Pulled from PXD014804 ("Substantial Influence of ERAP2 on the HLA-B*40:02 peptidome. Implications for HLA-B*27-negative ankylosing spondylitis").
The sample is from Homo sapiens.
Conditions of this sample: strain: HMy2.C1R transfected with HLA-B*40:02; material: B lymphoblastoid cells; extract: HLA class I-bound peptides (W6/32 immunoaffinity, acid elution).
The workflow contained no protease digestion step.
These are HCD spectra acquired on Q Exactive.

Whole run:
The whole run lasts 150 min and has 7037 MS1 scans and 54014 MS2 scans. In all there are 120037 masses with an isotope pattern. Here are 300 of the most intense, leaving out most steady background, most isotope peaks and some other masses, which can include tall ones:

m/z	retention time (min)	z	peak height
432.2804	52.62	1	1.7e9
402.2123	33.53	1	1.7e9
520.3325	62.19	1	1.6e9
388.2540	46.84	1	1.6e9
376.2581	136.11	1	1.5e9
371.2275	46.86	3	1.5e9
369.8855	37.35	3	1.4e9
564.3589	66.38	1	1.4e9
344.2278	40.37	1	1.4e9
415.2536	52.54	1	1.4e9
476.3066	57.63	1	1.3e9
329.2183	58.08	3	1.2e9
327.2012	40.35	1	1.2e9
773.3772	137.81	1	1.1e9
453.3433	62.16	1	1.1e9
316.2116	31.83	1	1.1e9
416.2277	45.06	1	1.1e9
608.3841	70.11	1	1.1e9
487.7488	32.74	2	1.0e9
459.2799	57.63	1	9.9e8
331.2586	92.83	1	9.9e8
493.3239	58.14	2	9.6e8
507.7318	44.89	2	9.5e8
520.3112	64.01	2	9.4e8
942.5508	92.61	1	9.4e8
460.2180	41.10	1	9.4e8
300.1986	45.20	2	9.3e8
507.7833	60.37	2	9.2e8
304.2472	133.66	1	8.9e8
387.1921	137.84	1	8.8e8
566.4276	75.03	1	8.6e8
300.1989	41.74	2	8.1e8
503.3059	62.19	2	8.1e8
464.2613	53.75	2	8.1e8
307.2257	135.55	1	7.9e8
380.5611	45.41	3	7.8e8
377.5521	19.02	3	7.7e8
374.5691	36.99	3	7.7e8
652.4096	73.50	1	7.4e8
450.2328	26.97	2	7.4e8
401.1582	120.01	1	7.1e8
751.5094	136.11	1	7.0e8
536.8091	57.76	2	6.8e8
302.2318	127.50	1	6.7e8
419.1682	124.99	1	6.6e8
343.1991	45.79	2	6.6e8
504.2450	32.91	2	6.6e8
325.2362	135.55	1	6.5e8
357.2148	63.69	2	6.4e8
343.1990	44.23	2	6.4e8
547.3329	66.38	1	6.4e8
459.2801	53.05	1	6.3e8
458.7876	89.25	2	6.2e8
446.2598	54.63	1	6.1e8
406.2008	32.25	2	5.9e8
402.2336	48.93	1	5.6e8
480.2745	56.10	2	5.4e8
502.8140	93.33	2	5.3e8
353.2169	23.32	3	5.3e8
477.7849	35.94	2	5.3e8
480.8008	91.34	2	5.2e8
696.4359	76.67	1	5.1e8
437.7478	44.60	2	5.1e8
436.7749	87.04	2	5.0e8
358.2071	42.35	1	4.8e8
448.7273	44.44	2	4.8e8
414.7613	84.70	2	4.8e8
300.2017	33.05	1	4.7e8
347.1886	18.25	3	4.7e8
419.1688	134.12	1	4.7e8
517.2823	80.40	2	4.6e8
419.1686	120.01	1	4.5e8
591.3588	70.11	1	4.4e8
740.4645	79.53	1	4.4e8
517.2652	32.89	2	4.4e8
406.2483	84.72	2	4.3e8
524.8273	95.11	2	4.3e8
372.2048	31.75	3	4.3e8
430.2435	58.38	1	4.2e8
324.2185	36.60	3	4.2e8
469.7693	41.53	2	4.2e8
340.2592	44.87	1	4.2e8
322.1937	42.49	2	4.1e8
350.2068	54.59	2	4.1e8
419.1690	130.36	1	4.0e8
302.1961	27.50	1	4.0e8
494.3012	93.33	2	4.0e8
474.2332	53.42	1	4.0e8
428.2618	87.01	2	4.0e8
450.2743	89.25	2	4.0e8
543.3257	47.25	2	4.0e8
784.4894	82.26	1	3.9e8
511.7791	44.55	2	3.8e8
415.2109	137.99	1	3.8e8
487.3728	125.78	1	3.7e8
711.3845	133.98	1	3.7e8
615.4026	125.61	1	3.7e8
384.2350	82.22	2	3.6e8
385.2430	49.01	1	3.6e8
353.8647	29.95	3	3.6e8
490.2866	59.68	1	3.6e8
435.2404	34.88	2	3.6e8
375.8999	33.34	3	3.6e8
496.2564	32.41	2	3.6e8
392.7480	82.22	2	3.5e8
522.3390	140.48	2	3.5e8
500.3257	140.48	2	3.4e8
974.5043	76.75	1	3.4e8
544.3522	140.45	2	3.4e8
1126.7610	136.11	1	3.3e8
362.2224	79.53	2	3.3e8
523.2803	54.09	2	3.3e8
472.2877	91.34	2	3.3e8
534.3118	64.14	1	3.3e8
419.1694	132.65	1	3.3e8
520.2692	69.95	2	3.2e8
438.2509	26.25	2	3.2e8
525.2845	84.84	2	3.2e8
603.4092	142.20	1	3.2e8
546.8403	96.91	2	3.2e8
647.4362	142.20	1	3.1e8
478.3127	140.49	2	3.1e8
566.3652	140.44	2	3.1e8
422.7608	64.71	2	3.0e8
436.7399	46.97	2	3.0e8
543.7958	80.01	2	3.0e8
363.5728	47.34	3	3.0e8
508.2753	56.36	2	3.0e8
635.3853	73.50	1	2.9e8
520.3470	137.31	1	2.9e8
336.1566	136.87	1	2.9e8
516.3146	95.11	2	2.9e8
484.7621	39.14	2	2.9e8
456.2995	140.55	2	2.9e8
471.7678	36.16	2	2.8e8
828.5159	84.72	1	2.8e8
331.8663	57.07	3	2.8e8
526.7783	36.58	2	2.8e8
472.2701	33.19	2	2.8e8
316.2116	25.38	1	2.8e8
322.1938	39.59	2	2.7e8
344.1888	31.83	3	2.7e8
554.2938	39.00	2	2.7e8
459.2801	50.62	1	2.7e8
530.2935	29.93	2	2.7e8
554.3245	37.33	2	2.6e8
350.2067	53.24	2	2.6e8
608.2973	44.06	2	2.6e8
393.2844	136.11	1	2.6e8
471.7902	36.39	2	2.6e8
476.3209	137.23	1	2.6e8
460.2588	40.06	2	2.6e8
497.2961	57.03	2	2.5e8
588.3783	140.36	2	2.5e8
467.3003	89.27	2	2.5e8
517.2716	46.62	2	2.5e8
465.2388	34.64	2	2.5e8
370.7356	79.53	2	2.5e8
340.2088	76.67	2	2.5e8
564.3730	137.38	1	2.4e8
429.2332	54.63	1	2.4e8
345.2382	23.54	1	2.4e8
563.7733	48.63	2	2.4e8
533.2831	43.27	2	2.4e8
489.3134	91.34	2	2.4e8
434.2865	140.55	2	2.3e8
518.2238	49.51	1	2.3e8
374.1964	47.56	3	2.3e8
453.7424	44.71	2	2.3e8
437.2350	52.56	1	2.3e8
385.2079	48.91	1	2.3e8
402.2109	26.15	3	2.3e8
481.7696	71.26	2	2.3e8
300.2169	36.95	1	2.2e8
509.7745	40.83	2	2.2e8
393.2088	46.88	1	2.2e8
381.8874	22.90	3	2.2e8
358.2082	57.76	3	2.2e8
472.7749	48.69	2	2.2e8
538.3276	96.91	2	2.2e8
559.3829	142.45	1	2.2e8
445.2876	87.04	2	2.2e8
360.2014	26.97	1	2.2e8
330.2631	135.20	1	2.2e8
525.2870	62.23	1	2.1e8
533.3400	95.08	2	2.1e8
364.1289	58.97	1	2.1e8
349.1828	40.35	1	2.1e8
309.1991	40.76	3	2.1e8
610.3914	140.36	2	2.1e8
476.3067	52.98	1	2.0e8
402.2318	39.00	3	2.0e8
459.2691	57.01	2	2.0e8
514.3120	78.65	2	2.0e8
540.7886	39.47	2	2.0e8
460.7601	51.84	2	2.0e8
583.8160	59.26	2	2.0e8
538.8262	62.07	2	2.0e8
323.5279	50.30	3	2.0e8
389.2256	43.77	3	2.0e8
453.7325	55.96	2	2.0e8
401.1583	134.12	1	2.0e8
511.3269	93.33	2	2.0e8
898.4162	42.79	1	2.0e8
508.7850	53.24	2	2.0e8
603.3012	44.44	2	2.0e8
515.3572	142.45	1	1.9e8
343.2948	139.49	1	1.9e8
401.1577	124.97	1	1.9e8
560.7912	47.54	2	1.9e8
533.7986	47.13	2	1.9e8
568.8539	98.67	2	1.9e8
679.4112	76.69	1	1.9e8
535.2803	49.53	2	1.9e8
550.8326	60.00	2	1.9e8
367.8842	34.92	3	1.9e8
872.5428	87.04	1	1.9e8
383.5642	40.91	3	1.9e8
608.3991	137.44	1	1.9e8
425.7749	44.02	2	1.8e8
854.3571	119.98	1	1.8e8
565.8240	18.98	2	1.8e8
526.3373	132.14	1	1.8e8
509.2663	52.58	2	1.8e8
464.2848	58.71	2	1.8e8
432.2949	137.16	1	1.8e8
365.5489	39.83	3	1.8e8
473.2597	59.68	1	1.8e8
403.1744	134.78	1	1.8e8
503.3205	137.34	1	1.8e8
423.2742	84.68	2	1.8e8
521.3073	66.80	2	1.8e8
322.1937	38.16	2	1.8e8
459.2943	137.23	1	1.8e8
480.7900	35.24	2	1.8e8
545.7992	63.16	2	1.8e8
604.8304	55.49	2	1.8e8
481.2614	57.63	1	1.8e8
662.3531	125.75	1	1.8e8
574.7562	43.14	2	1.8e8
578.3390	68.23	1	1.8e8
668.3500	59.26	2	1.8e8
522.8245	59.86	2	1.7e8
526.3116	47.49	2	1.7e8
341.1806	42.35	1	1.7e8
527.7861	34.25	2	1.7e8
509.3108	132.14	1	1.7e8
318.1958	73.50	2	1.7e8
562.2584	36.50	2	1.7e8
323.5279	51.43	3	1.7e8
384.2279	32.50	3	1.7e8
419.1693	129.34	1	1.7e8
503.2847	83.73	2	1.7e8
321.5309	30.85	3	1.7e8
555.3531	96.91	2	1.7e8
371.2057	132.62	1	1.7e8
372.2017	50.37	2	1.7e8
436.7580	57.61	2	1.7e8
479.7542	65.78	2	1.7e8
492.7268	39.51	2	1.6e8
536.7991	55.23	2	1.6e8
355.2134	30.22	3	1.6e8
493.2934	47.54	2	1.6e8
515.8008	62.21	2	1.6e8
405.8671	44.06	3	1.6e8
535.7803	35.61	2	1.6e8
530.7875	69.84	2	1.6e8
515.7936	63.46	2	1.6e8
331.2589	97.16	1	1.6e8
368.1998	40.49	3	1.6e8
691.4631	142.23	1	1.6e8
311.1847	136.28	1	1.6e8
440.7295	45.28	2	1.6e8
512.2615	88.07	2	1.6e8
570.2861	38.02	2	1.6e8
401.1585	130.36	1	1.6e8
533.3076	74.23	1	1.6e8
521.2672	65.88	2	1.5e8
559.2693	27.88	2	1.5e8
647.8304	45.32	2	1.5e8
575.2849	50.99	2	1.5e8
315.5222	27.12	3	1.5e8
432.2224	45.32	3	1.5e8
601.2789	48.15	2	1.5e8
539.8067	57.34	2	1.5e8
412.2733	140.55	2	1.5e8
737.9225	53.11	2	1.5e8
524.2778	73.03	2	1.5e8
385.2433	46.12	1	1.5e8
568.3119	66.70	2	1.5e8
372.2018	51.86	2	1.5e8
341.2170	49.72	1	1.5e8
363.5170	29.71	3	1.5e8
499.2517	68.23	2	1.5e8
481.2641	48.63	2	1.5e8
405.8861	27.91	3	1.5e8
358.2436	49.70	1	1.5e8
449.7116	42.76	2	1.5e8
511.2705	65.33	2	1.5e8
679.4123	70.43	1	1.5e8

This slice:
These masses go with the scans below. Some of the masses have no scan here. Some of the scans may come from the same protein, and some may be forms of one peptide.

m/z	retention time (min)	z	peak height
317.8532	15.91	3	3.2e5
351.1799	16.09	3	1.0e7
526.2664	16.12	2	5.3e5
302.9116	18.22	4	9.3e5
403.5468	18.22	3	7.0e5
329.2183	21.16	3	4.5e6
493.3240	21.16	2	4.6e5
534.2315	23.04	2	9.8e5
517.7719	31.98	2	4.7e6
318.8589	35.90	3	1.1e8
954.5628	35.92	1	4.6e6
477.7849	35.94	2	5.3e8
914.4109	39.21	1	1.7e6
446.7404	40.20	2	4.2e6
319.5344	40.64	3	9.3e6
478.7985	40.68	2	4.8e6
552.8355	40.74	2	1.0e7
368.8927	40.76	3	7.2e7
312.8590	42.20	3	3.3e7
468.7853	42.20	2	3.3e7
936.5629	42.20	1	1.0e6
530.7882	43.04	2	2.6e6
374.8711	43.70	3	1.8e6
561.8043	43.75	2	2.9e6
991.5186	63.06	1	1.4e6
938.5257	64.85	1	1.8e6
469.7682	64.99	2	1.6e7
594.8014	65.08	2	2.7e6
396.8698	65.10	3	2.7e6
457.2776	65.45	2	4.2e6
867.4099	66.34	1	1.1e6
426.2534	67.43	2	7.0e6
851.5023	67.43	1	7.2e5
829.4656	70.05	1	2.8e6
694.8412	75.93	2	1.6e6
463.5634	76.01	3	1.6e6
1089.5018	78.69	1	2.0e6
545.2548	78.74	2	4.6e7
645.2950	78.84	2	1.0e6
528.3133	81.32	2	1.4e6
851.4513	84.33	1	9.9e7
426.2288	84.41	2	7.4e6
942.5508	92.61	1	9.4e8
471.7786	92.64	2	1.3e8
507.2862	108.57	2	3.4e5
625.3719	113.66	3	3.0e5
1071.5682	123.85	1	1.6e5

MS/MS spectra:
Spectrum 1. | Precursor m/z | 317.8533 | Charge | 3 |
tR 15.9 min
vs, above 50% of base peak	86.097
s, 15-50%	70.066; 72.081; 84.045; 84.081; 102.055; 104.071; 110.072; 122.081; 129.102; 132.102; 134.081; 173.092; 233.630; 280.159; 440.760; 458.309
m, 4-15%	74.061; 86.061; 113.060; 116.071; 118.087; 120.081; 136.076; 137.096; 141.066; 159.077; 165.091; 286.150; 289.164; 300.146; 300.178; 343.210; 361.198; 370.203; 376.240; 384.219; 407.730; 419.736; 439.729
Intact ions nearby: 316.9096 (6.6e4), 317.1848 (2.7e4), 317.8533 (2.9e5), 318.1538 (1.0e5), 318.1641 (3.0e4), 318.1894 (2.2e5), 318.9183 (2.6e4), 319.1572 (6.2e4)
Interpretation: AERHARVL (99%)
Peak labels:
imm V: 72.081
imm E-H2O: 84.045
imm L/I: 86.097
imm E: 102.055
imm H: 110.072
y1: 132.102
a2: 173.092
b6++: 361.198
y6++: 376.240
y7++: 440.760
y4: 458.309

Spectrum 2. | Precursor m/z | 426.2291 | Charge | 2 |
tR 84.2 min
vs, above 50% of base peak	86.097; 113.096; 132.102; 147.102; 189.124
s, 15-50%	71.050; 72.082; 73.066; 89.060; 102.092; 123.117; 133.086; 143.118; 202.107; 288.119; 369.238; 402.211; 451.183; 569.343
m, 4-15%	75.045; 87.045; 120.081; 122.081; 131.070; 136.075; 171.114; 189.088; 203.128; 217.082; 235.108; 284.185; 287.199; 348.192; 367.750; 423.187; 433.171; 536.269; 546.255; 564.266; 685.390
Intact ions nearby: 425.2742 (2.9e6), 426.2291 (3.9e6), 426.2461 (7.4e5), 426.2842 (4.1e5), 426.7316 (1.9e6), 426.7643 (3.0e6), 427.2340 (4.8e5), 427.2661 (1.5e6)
Interpretation: SEAYLVGL (99%)
Peak labels:
imm V: 72.082
imm L/I: 86.097
y1: 132.102
imm Y: 136.075
y2-H2O: 171.114
a2: 189.088
y2: 189.124
b2: 217.082
b3: 288.119
int(AYL): 348.192
a4: 423.187
b4-H2O: 433.171
b4: 451.183
a5: 536.269
b5-H2O: 546.255
b5: 564.266

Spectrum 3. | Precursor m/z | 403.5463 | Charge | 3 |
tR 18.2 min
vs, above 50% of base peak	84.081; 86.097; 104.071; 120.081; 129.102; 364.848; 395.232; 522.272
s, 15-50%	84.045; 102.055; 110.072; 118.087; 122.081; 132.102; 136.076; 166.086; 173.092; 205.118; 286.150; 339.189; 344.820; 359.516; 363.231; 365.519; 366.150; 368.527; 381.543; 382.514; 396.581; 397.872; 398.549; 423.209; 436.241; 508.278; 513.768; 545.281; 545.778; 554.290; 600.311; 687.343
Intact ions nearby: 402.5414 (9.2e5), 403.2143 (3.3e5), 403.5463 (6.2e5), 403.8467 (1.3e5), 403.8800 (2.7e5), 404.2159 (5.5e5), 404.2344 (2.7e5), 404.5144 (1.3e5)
Interpretation: REHQKLNHF (90%)
Peak labels:
imm E-H2O: 84.045
imm K-NH3: 84.081
imm L/I: 86.097
imm E: 102.055
imm H: 110.072
imm F: 120.081
y1: 166.086
b2: 286.150
p-NH3+++: 397.872
b3: 423.209
b8-NH3++: 513.768
b8++: 522.272

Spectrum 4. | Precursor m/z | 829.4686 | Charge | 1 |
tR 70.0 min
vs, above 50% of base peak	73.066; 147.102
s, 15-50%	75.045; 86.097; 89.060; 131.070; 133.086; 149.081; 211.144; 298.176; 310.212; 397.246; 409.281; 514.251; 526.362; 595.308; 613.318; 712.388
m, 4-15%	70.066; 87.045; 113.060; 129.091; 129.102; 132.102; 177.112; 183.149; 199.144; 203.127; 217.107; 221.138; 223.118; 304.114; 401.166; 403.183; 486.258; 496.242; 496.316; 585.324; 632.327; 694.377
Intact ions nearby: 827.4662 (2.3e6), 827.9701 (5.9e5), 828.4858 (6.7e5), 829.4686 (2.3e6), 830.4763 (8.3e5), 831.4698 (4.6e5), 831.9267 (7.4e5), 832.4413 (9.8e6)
Interpretation: SESPIVVV (99%)
Peak labels:
imm P: 70.066
imm L/I: 86.097
y2-H2O: 199.144
int(SPI): 298.176
b3: 304.114
int(PIV): 310.212
int(SPIV): 397.246
b4: 401.166
int(PIVV): 409.281
a5: 486.258
b5-H2O: 496.242
b5: 514.251
y5: 526.362
a6: 585.324
b6-H2O: 595.308
b6: 613.318
b7-H2O: 694.377
b7: 712.388

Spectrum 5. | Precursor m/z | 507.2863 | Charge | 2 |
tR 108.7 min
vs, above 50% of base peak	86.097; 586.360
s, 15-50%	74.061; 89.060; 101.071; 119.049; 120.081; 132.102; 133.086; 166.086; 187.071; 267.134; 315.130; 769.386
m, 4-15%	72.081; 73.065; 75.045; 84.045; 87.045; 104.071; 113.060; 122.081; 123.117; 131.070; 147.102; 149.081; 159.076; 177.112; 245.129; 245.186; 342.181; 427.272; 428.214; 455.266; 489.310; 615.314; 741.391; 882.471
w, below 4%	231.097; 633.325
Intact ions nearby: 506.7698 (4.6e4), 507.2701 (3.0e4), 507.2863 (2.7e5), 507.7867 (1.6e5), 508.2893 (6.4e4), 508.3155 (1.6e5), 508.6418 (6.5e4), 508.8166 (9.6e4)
Interpretation: GEQLPPFLL (99%)
Peak labels:
imm E-H2O: 84.045
imm L/I: 86.097
imm Q: 101.071
imm F: 120.081
y1: 132.102
a2: 159.076
b2: 187.071
int(PF): 245.129
y2: 245.186
b3: 315.130
int(PPF): 342.181
b4: 428.214
int(LPPF): 455.266
y4: 489.310
y5: 586.360
a7: 741.391
b7: 769.386
b8: 882.471

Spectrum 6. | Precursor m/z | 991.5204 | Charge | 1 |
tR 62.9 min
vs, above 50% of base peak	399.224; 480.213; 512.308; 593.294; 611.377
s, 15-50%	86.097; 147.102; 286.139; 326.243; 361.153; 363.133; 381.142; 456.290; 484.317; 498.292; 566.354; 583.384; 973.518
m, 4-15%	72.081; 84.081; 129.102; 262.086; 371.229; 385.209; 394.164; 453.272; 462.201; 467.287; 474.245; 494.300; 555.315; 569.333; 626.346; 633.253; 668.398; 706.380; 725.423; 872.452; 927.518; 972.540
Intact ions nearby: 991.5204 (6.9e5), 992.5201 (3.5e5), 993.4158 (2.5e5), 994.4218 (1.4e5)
Interpretation: GEVILVGGM[Oxidation]T (90%)
Peak labels:
imm V: 72.081
imm L/I: 86.097
int(GGM[Oxidation]): 262.086
b3: 286.139
int(VIL): 326.243
int(VGGM[Oxidation]): 361.153
y4-H2O: 363.133
a4: 371.229
y4: 381.142
b4: 399.224
y5-H2O: 462.201
y5: 480.213
b5-H2O: 494.300
b5: 512.308
a6: 583.384
y6: 593.294
b6: 611.377
b7: 668.398
y7: 706.380
b8: 725.423
b9: 872.452
p-CH4SO: 927.518

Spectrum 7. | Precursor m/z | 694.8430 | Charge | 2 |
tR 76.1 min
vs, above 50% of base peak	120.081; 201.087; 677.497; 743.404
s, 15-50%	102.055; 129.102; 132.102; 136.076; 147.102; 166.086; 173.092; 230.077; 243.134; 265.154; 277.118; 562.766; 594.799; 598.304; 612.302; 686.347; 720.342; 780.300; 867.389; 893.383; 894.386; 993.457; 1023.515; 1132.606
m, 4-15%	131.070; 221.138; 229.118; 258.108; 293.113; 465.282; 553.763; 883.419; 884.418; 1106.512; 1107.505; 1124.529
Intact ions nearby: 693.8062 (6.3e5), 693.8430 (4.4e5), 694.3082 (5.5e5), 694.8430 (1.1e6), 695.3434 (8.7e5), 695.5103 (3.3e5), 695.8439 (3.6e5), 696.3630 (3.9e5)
Interpretation: AEFEKDFKEVF (90%)
Peak labels:
imm E: 102.055
imm F: 120.081
y1: 166.086
a2: 173.092
b2: 201.087
y2: 265.154
b9-H2O++: 553.763
b9++: 562.766
y9++: 594.799
b10++: 612.302
b7: 867.389
y8-H2O: 1023.515
b9-H2O: 1106.512
b9-NH3: 1107.505
b9: 1124.529

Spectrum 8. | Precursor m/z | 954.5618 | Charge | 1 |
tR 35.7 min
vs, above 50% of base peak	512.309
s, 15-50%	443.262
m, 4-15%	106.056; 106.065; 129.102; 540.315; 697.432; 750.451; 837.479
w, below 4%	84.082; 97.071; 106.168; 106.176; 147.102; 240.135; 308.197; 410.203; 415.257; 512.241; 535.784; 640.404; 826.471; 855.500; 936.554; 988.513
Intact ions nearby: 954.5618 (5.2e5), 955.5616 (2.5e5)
Interpretation: KEGKPPISV (99%)
Peak labels:
imm K-NH3: 84.082
int(PPI): 308.197
y4: 415.257
b4: 443.262
y5: 512.309
b5: 540.315
y6: 640.404
y7: 697.432
b7: 750.451
y8: 826.471
b8: 837.479
p-H2O: 936.554

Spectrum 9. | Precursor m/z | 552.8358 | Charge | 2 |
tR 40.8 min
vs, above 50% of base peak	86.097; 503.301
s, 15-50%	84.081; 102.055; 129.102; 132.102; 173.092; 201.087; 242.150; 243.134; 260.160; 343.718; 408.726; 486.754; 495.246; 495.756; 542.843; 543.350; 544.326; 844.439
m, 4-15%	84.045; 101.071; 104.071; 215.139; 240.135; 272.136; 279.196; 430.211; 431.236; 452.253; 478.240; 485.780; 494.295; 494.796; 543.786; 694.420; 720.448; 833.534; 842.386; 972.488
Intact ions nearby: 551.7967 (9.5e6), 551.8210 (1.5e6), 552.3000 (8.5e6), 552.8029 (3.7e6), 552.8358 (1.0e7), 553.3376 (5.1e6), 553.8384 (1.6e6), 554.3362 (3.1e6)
Interpretation: RDIPIVHRV (95%)
Peak labels:
imm L/I: 86.097
b2: 272.136
b8-NH3++: 485.780
b8++: 494.295
b8++ iso1: 494.796
p-NH3++: 544.326
b6: 694.420
y6: 720.448
y7: 833.534

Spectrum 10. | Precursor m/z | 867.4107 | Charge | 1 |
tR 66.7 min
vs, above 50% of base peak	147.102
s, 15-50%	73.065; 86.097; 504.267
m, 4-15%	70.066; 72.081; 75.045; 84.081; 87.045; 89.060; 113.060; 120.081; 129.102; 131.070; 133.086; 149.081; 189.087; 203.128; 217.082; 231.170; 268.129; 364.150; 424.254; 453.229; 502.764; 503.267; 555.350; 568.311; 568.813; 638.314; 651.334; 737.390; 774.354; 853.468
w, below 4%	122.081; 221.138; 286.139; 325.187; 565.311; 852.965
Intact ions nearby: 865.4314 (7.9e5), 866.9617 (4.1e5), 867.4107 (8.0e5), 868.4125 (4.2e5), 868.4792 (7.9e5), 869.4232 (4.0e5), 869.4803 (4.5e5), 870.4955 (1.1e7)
Interpretation: TDFPSTSI (75%); else SEFPSTSI (10%); else SEFPSSLT (5%)
Peak labels (best match):
imm P: 70.066
imm L/I: 86.097
imm F: 120.081
a2: 189.087
b2: 217.082
int(PST-H2O): 268.129
int(PST): 286.139
b3: 364.150
y5: 504.267
y6: 651.334

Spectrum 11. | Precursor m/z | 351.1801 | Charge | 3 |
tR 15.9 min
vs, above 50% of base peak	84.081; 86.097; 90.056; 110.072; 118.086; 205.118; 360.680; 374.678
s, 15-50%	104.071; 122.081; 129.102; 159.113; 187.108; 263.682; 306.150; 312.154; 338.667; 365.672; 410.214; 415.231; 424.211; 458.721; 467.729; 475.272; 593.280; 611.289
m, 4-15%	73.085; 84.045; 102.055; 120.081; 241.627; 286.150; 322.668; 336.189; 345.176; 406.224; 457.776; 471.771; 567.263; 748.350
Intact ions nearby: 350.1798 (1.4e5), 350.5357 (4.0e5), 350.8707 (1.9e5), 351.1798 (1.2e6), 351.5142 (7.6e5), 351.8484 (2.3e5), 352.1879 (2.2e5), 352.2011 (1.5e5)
Interpretation: RESHTHVSV (99%)
Peak labels:
imm E-H2O: 84.045
imm E: 102.055
imm H: 110.072
y1: 118.086
y2-H2O: 187.108
y2: 205.118
b2: 286.150
b5++: 306.150
p-H2O+++: 345.176
b6-H2O++: 365.672
b6++: 374.678
b7++: 424.211
b8-H2O++: 458.721
b8++: 467.729
b5-H2O: 593.280
b5: 611.289
b6: 748.350

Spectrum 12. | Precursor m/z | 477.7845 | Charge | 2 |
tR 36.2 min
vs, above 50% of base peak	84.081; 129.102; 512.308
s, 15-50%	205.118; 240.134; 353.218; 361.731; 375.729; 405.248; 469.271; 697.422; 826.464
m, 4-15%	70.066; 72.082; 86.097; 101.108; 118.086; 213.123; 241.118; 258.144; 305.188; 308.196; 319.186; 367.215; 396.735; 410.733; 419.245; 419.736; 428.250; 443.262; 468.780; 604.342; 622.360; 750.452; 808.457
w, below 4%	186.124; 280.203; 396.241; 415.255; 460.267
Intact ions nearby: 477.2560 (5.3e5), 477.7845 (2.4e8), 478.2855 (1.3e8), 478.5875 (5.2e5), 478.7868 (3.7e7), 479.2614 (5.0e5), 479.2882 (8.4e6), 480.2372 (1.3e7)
Same neutral mass as scan 8, in a different charge state. Recurring here: scan 8's b4, b7, y4, y5, y7 and y8.
Interpretation: KEGKPPISV (99%)
Peak labels:
imm P: 70.066
imm V: 72.082
imm K-NH3: 84.081
imm L/I: 86.097
a1: 101.108
y1: 118.086
int(GK): 186.124
y2: 205.118
b2-H2O: 240.134
b2-NH3: 241.118
b2: 258.144
int(PPI): 308.196
b6++: 319.186
b7-NH3++: 367.215
b7++: 375.729
b8-NH3++: 410.733
y4: 415.255
b8++: 419.245
b4: 443.262
p-H2O++: 468.780
p-NH3++: 469.271
y5: 512.308
y7: 697.422
b7: 750.452
y8-H2O: 808.457
y8: 826.464

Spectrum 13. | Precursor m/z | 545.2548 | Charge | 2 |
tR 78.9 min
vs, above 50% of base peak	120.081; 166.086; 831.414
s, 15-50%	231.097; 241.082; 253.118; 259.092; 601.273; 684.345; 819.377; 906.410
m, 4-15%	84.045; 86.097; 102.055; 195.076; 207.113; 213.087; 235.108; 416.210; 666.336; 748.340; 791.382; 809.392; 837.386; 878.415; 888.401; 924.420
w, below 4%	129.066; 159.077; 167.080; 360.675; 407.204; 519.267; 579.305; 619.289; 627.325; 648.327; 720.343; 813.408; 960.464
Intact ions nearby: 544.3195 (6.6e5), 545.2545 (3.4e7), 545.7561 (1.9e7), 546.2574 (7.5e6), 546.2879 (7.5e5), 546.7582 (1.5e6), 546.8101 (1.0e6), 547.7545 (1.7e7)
Interpretation: EEFGRFASF (99%)
Peak labels:
imm E-H2O: 84.045
a1: 102.055
imm F: 120.081
int(AS): 159.077
y1: 166.086
a2: 231.097
y2-H2O: 235.108
b2-H2O: 241.082
y2: 253.118
b2: 259.092
y7-H2O++: 407.204
y7++: 416.210
b5-H2O: 601.273
b5: 619.289
y5: 627.325
y6-H2O: 666.336
y6: 684.345
b6-H2O: 748.340
a7: 809.392
y7-H2O: 813.408
b7-H2O: 819.377
y7: 831.414
b7: 837.386
b8-H2O: 906.410
b8: 924.420
y8: 960.464

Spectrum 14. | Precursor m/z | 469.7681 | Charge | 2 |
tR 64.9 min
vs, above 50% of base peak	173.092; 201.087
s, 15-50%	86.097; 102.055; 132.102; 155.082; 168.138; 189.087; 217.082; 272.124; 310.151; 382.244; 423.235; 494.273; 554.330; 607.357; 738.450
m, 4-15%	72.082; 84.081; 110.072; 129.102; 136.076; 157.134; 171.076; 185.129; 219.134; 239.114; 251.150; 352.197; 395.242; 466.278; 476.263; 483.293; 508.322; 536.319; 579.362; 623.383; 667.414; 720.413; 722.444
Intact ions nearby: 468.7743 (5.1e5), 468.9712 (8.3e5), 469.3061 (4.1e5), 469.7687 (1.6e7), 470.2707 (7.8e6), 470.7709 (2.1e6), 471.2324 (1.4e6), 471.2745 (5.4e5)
Interpretation: AEALATHIL (99%)
Peak labels:
imm L/I: 86.097
imm E: 102.055
imm H: 110.072
y1: 132.102
int(AL-CO): 157.134
a2: 173.092
int(AL): 185.129
b2: 201.087
int(TH): 239.114
int(HI): 251.150
b3: 272.124
int(ATH): 310.151
int(THI): 352.197
y3: 382.244
int(LATH): 423.235
y4: 483.293
y5-H2O: 536.319
y5: 554.330
y6: 667.414
y7: 738.450

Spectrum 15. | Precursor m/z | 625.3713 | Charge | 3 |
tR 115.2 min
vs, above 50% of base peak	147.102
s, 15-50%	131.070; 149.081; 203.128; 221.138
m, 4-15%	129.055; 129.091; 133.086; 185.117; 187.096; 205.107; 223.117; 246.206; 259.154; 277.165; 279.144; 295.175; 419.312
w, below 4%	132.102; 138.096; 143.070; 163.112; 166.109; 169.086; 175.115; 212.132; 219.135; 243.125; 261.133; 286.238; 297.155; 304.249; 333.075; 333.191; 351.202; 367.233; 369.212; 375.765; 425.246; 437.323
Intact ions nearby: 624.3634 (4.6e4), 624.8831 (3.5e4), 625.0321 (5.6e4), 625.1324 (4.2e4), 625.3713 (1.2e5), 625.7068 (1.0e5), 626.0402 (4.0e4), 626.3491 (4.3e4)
Interpretation: not identified

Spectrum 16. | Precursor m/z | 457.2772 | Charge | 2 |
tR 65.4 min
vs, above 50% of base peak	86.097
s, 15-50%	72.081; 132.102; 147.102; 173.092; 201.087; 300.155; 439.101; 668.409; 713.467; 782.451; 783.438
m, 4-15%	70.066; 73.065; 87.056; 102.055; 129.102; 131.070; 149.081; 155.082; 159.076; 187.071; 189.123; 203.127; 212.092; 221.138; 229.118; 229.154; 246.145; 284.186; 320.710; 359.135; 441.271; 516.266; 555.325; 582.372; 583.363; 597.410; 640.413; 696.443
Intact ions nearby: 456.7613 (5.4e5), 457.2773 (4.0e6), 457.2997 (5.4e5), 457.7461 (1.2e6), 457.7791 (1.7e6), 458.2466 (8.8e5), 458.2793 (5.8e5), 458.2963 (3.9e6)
Interpretation: AEVRVINL (99%)
Peak labels:
imm V: 72.081
imm L/I: 86.097
imm N: 87.056
imm E: 102.055
y1: 132.102
a2: 173.092
b2: 201.087
y2-NH3: 229.118
y2: 246.145
b3: 300.155
y4-NH3: 441.271
b5: 555.325
a6: 640.413
b6: 668.409
y6-NH3: 696.443
y6: 713.467
b7: 782.451

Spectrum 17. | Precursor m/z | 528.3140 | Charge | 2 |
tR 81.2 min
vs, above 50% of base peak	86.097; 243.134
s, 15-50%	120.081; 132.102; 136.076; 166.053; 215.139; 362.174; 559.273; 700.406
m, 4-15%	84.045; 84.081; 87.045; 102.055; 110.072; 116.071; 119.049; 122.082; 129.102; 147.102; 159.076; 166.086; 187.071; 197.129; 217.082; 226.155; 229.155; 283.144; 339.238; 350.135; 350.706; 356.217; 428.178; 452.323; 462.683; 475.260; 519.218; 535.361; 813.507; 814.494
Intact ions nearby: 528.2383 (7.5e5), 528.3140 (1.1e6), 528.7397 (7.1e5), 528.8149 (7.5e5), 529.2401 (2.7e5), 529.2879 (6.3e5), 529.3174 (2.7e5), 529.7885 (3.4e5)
Interpretation: LELPKIPVM[Oxidation] (99%)
Peak labels:
imm E-H2O: 84.045
imm K-NH3: 84.081
imm L/I: 86.097
imm E: 102.055
y1: 166.053
int(PV): 197.129
a2: 215.139
int(PK): 226.155
b2: 243.134
int(LPK): 339.238
y6++: 350.706
b3: 356.217
y3: 362.174
int(LPKI): 452.323
y4: 475.260
int(PKIPV): 535.361
y6: 700.406

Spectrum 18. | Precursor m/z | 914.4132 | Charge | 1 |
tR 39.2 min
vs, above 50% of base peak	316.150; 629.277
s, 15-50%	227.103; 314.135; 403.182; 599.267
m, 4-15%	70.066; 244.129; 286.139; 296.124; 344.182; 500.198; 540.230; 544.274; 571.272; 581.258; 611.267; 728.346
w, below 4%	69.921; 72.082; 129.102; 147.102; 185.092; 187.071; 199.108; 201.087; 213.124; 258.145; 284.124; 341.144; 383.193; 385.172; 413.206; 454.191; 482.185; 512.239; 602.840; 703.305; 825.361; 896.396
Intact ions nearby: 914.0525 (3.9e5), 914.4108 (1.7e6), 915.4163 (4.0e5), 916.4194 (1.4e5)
Interpretation: GEVPESPEA (99%)
Peak labels:
imm P: 70.066
imm V: 72.082
int(SP): 185.092
b2: 187.071
int(PE-CO): 199.108
y2-H2O: 201.087
int(PE): 227.103
a3: 258.145
b3: 286.139
int(PES-H2O): 296.124
int(PES): 314.135
y3: 316.150
b4: 383.193
y4-H2O: 385.172
y4: 403.182
int(VPES): 413.206
b5: 512.239
int(PESPE): 540.230
a6: 571.272
b6-H2O: 581.258
b6: 599.267
y6-H2O: 611.267
y6: 629.277
y7: 728.346
b8: 825.361
p-H2O: 896.396

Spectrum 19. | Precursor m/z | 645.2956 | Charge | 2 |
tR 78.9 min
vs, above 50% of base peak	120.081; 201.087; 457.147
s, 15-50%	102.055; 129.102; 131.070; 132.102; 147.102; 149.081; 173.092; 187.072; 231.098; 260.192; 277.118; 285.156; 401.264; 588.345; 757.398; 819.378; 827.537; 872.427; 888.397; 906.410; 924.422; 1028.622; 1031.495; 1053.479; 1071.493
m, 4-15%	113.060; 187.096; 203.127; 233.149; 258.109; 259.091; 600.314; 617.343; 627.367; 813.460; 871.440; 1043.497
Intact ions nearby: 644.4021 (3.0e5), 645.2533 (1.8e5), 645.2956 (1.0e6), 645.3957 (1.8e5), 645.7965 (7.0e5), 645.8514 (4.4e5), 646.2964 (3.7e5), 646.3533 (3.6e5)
Against scan 13, the neutral mass is about 200.08 Da heavier. Shared peaks include scan 13's b2 and b8. Shifted by that mass: that scan's y7 to 1031.495 (y9 here).
Interpretation: EEFGRFASFEA (85%)
Peak labels:
a1: 102.055
imm F: 120.081
y2-H2O: 201.087
a2: 231.098
b2: 259.091
b7-H2O: 819.378
b8-H2O: 906.410
b8: 924.422
y9: 1031.495
a9: 1043.497
b9-H2O: 1053.479
b9: 1071.493

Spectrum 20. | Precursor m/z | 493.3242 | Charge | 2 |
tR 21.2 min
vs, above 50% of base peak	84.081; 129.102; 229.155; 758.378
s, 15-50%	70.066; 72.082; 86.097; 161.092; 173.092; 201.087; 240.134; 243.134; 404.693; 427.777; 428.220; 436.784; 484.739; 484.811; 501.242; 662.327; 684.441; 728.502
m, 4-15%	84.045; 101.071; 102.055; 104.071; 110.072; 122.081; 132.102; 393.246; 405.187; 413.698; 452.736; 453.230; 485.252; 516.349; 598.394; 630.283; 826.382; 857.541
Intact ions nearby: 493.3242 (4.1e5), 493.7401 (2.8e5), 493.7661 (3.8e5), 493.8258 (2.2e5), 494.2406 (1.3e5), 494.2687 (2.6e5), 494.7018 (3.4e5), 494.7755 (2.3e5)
Interpretation: KELVKKQL (99%)
Peak labels:
imm V: 72.082
imm E-H2O: 84.045
imm K-NH3: 84.081
imm L/I: 86.097
imm Q: 101.071
imm E: 102.055
y1: 132.102
b2-H2O: 240.134
y2-NH3: 243.134
b7++: 427.777
p-NH3++: 484.811
y4: 516.349
b5: 598.394
y6: 728.502
y7: 857.541

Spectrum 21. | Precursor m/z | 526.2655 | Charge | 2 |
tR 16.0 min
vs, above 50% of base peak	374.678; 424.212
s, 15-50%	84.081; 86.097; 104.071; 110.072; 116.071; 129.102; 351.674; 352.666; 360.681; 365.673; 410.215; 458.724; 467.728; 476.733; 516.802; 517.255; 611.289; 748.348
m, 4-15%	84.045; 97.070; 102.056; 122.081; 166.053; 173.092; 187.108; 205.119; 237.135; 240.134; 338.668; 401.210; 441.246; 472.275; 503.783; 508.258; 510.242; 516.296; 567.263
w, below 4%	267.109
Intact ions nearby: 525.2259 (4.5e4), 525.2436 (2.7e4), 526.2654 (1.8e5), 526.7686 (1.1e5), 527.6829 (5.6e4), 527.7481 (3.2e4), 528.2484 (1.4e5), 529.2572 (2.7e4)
The same neutral mass as scan 11, in a different charge state and at about the same time. Shared peaks include scan 11's b5, b6, b6++, b7++, b8++ and y2.
Interpretation: RESHTHVSV (98%)
Peak labels:
imm E-H2O: 84.045
imm E: 102.056
imm H: 110.072
y2-H2O: 187.108
y2: 205.119
int(HV): 237.135
b6-H2O++: 365.673
b6++: 374.678
b7++: 424.212
y4: 441.246
b8-H2O++: 458.724
b8++: 467.728
b4: 510.242
b5: 611.289
b6: 748.348

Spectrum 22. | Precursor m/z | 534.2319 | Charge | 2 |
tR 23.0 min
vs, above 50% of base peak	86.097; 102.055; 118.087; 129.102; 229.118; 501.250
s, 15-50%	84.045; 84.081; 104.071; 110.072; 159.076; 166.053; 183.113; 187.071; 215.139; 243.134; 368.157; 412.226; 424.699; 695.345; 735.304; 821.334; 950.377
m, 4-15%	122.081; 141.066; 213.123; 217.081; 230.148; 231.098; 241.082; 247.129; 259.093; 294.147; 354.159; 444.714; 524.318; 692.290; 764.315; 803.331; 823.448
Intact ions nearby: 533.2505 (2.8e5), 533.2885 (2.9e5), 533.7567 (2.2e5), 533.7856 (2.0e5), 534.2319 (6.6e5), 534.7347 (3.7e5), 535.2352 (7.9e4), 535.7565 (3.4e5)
Interpretation: GEKM[Oxidation]TEEEV (99%)
Peak labels:
imm E-H2O: 84.045
imm K-NH3: 84.081
imm E: 102.055
y1: 118.087
a2: 159.076
b2: 187.071
y2-H2O: 229.118
y2: 247.129
b6: 692.290
b7-H2O: 803.331
b7: 821.334
b8: 950.377

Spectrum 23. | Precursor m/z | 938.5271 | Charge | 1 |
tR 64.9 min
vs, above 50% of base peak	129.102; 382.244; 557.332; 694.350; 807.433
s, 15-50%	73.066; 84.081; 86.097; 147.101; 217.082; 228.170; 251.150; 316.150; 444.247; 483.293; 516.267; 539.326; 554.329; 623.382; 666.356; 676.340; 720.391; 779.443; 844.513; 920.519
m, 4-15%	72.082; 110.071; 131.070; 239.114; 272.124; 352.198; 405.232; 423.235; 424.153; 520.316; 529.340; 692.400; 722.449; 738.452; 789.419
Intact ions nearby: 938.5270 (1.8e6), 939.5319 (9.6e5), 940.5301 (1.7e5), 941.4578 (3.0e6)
Same neutral mass as scan 14, in a different charge state and at about the same time. Shared peaks include that scan's b3, y3, y4, y5 and y7.
Interpretation: AEALATHIL (99%)
Peak labels:
imm L/I: 86.097
imm H: 110.071
b3: 272.124
int(THI): 352.198
y3: 382.244
int(LATH): 423.235
y4: 483.293
y5: 554.329
a7: 666.356
b7-H2O: 676.340
b7: 694.350
y7: 738.452
a8: 779.443
b8-H2O: 789.419
b8: 807.433
p-H2O: 920.519

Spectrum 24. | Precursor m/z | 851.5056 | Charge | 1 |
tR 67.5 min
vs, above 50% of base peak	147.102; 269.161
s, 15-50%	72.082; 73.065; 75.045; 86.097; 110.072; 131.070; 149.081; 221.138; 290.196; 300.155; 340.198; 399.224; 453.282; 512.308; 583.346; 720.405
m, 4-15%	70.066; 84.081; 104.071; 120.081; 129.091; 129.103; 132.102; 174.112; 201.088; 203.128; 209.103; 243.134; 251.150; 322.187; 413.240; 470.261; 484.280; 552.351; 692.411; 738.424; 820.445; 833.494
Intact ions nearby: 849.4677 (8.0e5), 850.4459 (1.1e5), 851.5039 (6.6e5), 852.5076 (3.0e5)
Interpretation: AEVVLAHL (90%)
Peak labels:
imm V: 72.082
imm L/I: 86.097
imm H: 110.072
y1: 132.102
b2: 201.088
int(AH): 209.103
y2-H2O: 251.150
y2: 269.161
b3: 300.155
y3-H2O: 322.187
y3: 340.198
b4: 399.224
y4: 453.282
b5: 512.308
y5: 552.351
b6: 583.346
a7: 692.411
b7: 720.405
p-H2O: 833.494

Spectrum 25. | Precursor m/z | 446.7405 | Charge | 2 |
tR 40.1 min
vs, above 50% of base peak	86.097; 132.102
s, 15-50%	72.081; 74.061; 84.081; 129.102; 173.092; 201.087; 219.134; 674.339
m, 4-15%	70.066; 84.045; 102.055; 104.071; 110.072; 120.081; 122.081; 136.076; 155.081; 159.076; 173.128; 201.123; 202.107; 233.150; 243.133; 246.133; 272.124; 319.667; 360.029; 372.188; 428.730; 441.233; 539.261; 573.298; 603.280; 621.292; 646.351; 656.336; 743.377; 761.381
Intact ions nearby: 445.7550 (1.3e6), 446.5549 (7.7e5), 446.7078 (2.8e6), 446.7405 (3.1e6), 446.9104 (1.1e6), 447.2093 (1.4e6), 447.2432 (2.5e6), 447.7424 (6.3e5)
Interpretation: RELSSTSL (90%)
Peak labels:
imm T: 74.061
imm E-H2O: 84.045
imm L/I: 86.097
imm E: 102.055
y1: 132.102
y2-H2O: 201.123
y2: 219.134
int(EL): 243.133
b7-H2O++: 372.188
b5: 573.298
a6: 646.351
b6-H2O: 656.336
b6: 674.339
b7-H2O: 743.377
b7: 761.381

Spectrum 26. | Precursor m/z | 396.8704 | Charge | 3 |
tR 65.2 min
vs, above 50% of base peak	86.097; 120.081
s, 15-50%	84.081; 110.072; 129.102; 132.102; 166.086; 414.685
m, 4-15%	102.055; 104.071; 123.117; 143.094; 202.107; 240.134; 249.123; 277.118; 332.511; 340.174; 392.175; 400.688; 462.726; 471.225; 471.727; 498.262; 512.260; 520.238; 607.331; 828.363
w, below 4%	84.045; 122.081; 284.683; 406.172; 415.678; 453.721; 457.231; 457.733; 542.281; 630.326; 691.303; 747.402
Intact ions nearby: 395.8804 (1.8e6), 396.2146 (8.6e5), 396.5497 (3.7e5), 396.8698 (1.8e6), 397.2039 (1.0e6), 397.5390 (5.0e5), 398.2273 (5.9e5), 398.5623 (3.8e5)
Compared with scan 7, the neutral mass is about 200.08 Da lighter. Shared peaks include scan 7's y1. Moved by the same mass, divided by the ion's charge: that scan's b9++ to 462.726 (b7++ here), b10++ to 512.260 (b8++ here).
Interpretation: FEKDFKEVF (99%)
Peak labels:
imm E-H2O: 84.045
imm K-NH3: 84.081
imm E: 102.055
imm F: 120.081
y1: 166.086
a2: 249.123
b2: 277.118
b7-H2O++: 453.721
b7++: 462.726
b8++: 512.260
b4: 520.238

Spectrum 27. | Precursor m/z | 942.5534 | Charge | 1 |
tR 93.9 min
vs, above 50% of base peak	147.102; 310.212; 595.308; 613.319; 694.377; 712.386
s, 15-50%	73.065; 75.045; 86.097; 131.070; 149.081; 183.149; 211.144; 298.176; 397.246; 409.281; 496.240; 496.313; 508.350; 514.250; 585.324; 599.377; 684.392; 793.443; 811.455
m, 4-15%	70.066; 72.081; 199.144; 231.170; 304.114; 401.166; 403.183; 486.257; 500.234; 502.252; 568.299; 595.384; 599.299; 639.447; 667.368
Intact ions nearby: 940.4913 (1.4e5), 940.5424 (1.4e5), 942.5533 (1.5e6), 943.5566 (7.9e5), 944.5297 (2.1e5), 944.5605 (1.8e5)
Relative to scan 4, the neutral mass is about 113.08 Da heavier. Shared peaks include scan 4's b3, b4, b5, b6 and b7. Shifted by that mass: scan 4's y5 to 639.447 (y6 here).
Interpretation: SESPIVVVL (99%)
Peak labels:
imm P: 70.066
imm V: 72.081
imm L/I: 86.097
int(PI-CO): 183.149
int(VV): 199.144
int(PI): 211.144
y2: 231.170
int(SPI): 298.176
b3: 304.114
int(PIV): 310.212
int(SPIV): 397.246
b4: 401.166
int(PIVV): 409.281
a5: 486.257
b5-H2O: 496.240
int(PIVVV): 508.350
b5: 514.250
a6: 585.324
b6-H2O: 595.308
b6: 613.319
y6: 639.447
a7: 684.392
b7-H2O: 694.377
b7: 712.386
b8-H2O: 793.443
b8: 811.455

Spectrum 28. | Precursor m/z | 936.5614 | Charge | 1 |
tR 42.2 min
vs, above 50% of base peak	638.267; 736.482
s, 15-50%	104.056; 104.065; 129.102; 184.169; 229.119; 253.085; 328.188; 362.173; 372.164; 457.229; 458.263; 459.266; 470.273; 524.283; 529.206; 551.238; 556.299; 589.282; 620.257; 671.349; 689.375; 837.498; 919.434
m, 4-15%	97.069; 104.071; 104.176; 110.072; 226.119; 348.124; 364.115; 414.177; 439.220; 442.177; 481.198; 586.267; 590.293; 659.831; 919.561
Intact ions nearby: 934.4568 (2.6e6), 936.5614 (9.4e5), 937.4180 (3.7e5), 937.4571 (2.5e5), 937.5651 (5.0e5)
Interpretation: AEIRHVLV (90%)
Peak labels:
imm H: 110.072
b4: 470.273
b5-NH3: 590.293
b6-NH3: 689.375
y6: 736.482

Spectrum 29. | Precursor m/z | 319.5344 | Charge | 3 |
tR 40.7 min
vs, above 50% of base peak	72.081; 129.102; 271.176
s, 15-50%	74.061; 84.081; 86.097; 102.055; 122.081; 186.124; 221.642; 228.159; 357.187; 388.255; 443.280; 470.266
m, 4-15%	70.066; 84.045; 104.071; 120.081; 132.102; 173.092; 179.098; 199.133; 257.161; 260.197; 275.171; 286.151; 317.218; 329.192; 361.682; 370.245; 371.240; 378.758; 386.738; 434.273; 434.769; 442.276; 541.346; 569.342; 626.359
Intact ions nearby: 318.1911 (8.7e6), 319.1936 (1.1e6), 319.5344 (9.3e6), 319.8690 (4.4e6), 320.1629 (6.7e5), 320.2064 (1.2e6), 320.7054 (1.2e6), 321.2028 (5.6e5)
Interpretation: AERLVAGKL (99%)
Peak labels:
imm V: 72.081
imm E-H2O: 84.045
imm K-NH3: 84.081
imm L/I: 86.097
imm E: 102.055
y1: 132.102
a2: 173.092
b3++: 179.098
int(GK): 186.124
int(AGK): 257.161
y2: 260.197
int(ER): 286.151
y3: 317.218
a3: 329.192
b3: 357.187
y7-NH3++: 370.245
y7++: 378.758
y4: 388.255
y8-H2O++: 434.273
y8-NH3++: 434.769
y8++: 443.280
a5: 541.346
b5: 569.342

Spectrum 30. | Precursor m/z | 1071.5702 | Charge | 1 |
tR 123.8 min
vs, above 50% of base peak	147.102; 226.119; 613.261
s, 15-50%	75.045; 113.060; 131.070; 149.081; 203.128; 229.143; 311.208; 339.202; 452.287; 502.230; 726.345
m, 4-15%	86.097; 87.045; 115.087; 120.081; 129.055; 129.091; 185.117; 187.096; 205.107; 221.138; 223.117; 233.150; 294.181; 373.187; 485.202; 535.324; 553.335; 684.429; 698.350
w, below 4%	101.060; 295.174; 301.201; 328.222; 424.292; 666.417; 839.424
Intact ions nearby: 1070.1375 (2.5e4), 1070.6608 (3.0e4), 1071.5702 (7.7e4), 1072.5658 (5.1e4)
Interpretation: [Gln->pyro-Glu]-QEFPQILTL (99%)
Peak labels:
imm L/I: 86.097
imm F: 120.081
y2: 233.150
y3-H2O: 328.222
int(PQI): 339.202
int(FPQ): 373.187
int(PQIL): 452.287
b4: 485.202
int(EFPQ): 502.230
int(PQILT): 553.335
b5: 613.261
y6-H2O: 666.417
y6: 684.429
a6: 698.350
b6: 726.345
b7: 839.424

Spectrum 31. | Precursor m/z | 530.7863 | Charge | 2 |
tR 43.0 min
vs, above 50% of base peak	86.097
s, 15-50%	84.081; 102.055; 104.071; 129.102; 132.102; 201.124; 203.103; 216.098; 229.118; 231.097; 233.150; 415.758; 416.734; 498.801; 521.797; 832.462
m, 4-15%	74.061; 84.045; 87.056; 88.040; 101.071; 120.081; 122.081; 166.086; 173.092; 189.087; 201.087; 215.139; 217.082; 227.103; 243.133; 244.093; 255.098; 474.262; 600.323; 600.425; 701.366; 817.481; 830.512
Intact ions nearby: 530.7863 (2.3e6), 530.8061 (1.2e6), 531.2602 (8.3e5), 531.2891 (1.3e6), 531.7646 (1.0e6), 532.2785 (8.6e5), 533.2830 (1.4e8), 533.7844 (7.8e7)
Interpretation: NETQKISQL (75%)
Peak labels:
imm T: 74.061
imm E-H2O: 84.045
imm K-NH3: 84.081
imm L/I: 86.097
a1: 87.056
imm Q: 101.071
imm E: 102.055
y1: 132.102
a2: 216.098
y2-NH3: 243.133
b2: 244.093
y7: 817.481

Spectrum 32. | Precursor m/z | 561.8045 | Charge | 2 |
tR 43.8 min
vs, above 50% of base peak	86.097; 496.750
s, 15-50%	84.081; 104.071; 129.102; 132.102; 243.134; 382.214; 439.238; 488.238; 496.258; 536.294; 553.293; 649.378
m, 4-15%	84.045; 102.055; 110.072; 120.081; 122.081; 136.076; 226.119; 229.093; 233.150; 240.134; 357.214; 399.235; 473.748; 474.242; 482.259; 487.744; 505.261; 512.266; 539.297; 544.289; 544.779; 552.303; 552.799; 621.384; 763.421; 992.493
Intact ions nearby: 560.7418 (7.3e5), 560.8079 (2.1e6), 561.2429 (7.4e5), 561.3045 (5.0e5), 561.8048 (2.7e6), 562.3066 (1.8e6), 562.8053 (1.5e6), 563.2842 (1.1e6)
Interpretation: RELHLNNNL (99%)
Peak labels:
imm E-H2O: 84.045
imm L/I: 86.097
imm E: 102.055
imm H: 110.072
y1: 132.102
int(NN): 229.093
int(EL): 243.134
b6++: 382.214
b3: 399.235
b7++: 439.238
b8-NH3++: 487.744
b8++: 496.258
b4: 536.294
p-H2O++: 552.799
p-NH3++: 553.293
a5: 621.384
b5: 649.378
b6: 763.421

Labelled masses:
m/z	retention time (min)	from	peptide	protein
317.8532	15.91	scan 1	AERHARVL	ARHGEF17
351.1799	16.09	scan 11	RESHTHVSV	UPF2
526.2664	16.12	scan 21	RESHTHVSV	UPF2
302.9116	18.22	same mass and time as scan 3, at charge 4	REHQKLNHF	TTLL4
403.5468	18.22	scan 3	REHQKLNHF	TTLL4
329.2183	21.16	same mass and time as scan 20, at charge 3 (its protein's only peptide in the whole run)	KELVKKQL	RRP36 (rests on one peptide)
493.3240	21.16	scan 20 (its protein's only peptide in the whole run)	KELVKKQL	RRP36 (rests on one peptide)
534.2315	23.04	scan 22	GEKM[Oxidation]TEEEV	MYL6 (or a close relative)
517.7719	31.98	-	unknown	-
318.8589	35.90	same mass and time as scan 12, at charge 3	KEGKPPISV	AP1M1
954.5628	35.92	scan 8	KEGKPPISV	AP1M1
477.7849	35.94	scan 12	KEGKPPISV	AP1M1
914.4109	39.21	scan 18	GEVPESPEA	SP140L
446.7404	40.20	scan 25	RELSSTSL	AKAP11
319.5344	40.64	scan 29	AERLVAGKL	RPN1
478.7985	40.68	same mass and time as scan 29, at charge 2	AERLVAGKL	RPN1
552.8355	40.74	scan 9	RDIPIVHRV	SEC11C
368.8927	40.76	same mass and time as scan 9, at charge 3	RDIPIVHRV	SEC11C
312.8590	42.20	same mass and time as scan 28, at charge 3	AEIRHVLV	MYL6
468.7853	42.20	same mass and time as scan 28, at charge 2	AEIRHVLV	MYL6
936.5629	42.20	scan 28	AEIRHVLV	MYL6
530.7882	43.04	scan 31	NETQKISQL (uncertain)	PML, if the peptide is right
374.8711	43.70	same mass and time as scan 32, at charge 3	RELHLNNNL	CNOT6
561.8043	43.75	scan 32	RELHLNNNL	CNOT6
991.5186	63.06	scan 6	GEVILVGGM[Oxidation]T	HSPA9
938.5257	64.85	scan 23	AEALATHIL	AKAP11
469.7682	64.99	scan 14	AEALATHIL	AKAP11
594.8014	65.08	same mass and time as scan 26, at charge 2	FEKDFKEVF	SP140L
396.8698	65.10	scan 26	FEKDFKEVF	SP140L
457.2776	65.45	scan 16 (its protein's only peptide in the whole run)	AEVRVINL	ASB8 (rests on one peptide)
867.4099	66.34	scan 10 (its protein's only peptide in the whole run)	TDFPSTSI (uncertain)	CREB3L2, if the peptide is right (rests on one peptide)
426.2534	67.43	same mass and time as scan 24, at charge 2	AEVVLAHL	RPN1
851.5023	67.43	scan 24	AEVVLAHL	RPN1
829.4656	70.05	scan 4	SESPIVVV	SEC11C (or a close relative)
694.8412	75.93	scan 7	AEFEKDFKEVF	SP140L
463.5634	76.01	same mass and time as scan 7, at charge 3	AEFEKDFKEVF	SP140L
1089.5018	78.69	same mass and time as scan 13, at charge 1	EEFGRFASF	HLA-DRA
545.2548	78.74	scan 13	EEFGRFASF	HLA-DRA
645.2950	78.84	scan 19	EEFGRFASFEA	HLA-DRA
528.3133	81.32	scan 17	LELPKIPVM[Oxidation]	AKAP11
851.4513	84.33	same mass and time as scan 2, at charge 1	SEAYLVGL	H3C15 (or a close relative)
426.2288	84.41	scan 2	SEAYLVGL	H3C15 (or a close relative)
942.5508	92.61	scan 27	SESPIVVVL	SEC11C (or a close relative)
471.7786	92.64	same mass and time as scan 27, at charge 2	SESPIVVVL	SEC11C (or a close relative)
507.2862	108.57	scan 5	GEQLPPFLL	UBE2O
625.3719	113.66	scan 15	unknown	-
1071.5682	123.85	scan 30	[Gln->pyro-Glu]-QEFPQILTL	ERAP1

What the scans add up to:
- Scans 4, 9 and 27: 3 peptides of Signal peptidase complex catalytic subunit SEC11C (SEC11C, Q9BY50). These scans cover residues 57-65 and 102-110 of its 192 residues. 2 of the peptides could also come from a close relative.
- Scans 7, 18 and 26: 3 peptides of Nuclear body protein SP140-like protein (SP140L, Q9H930). These scans cover residues 175-183 and 561-571 of its 580 residues.
- Scans 13 and 19: 2 peptides of HLA class II histocompatibility antigen, DR alpha chain (HLA-DRA, P01903). These scans cover residues 71-81 of its 254 residues.
- Scans 14, 17, 23 and 25: 3 peptides of A-kinase anchor protein 11 (AKAP11, Q9UKA4). These scans cover residues 333-341, 1199-1207 and 1664-1671 of its 1901 residues.
- Scans 22 and 28: 2 peptides of Myosin light polypeptide 6 (MYL6, P60660). These scans cover residues 107-114 and 117-125 of its 151 residues. 1 of the peptides could also come from a close relative.
- Scans 24 and 29: 2 peptides of Dolichyl-diphosphooligosaccharide--protein glycosyltransferase subunit 1 (RPN1, P04843). These scans cover residues 51-58 and 569-577 of its 607 residues.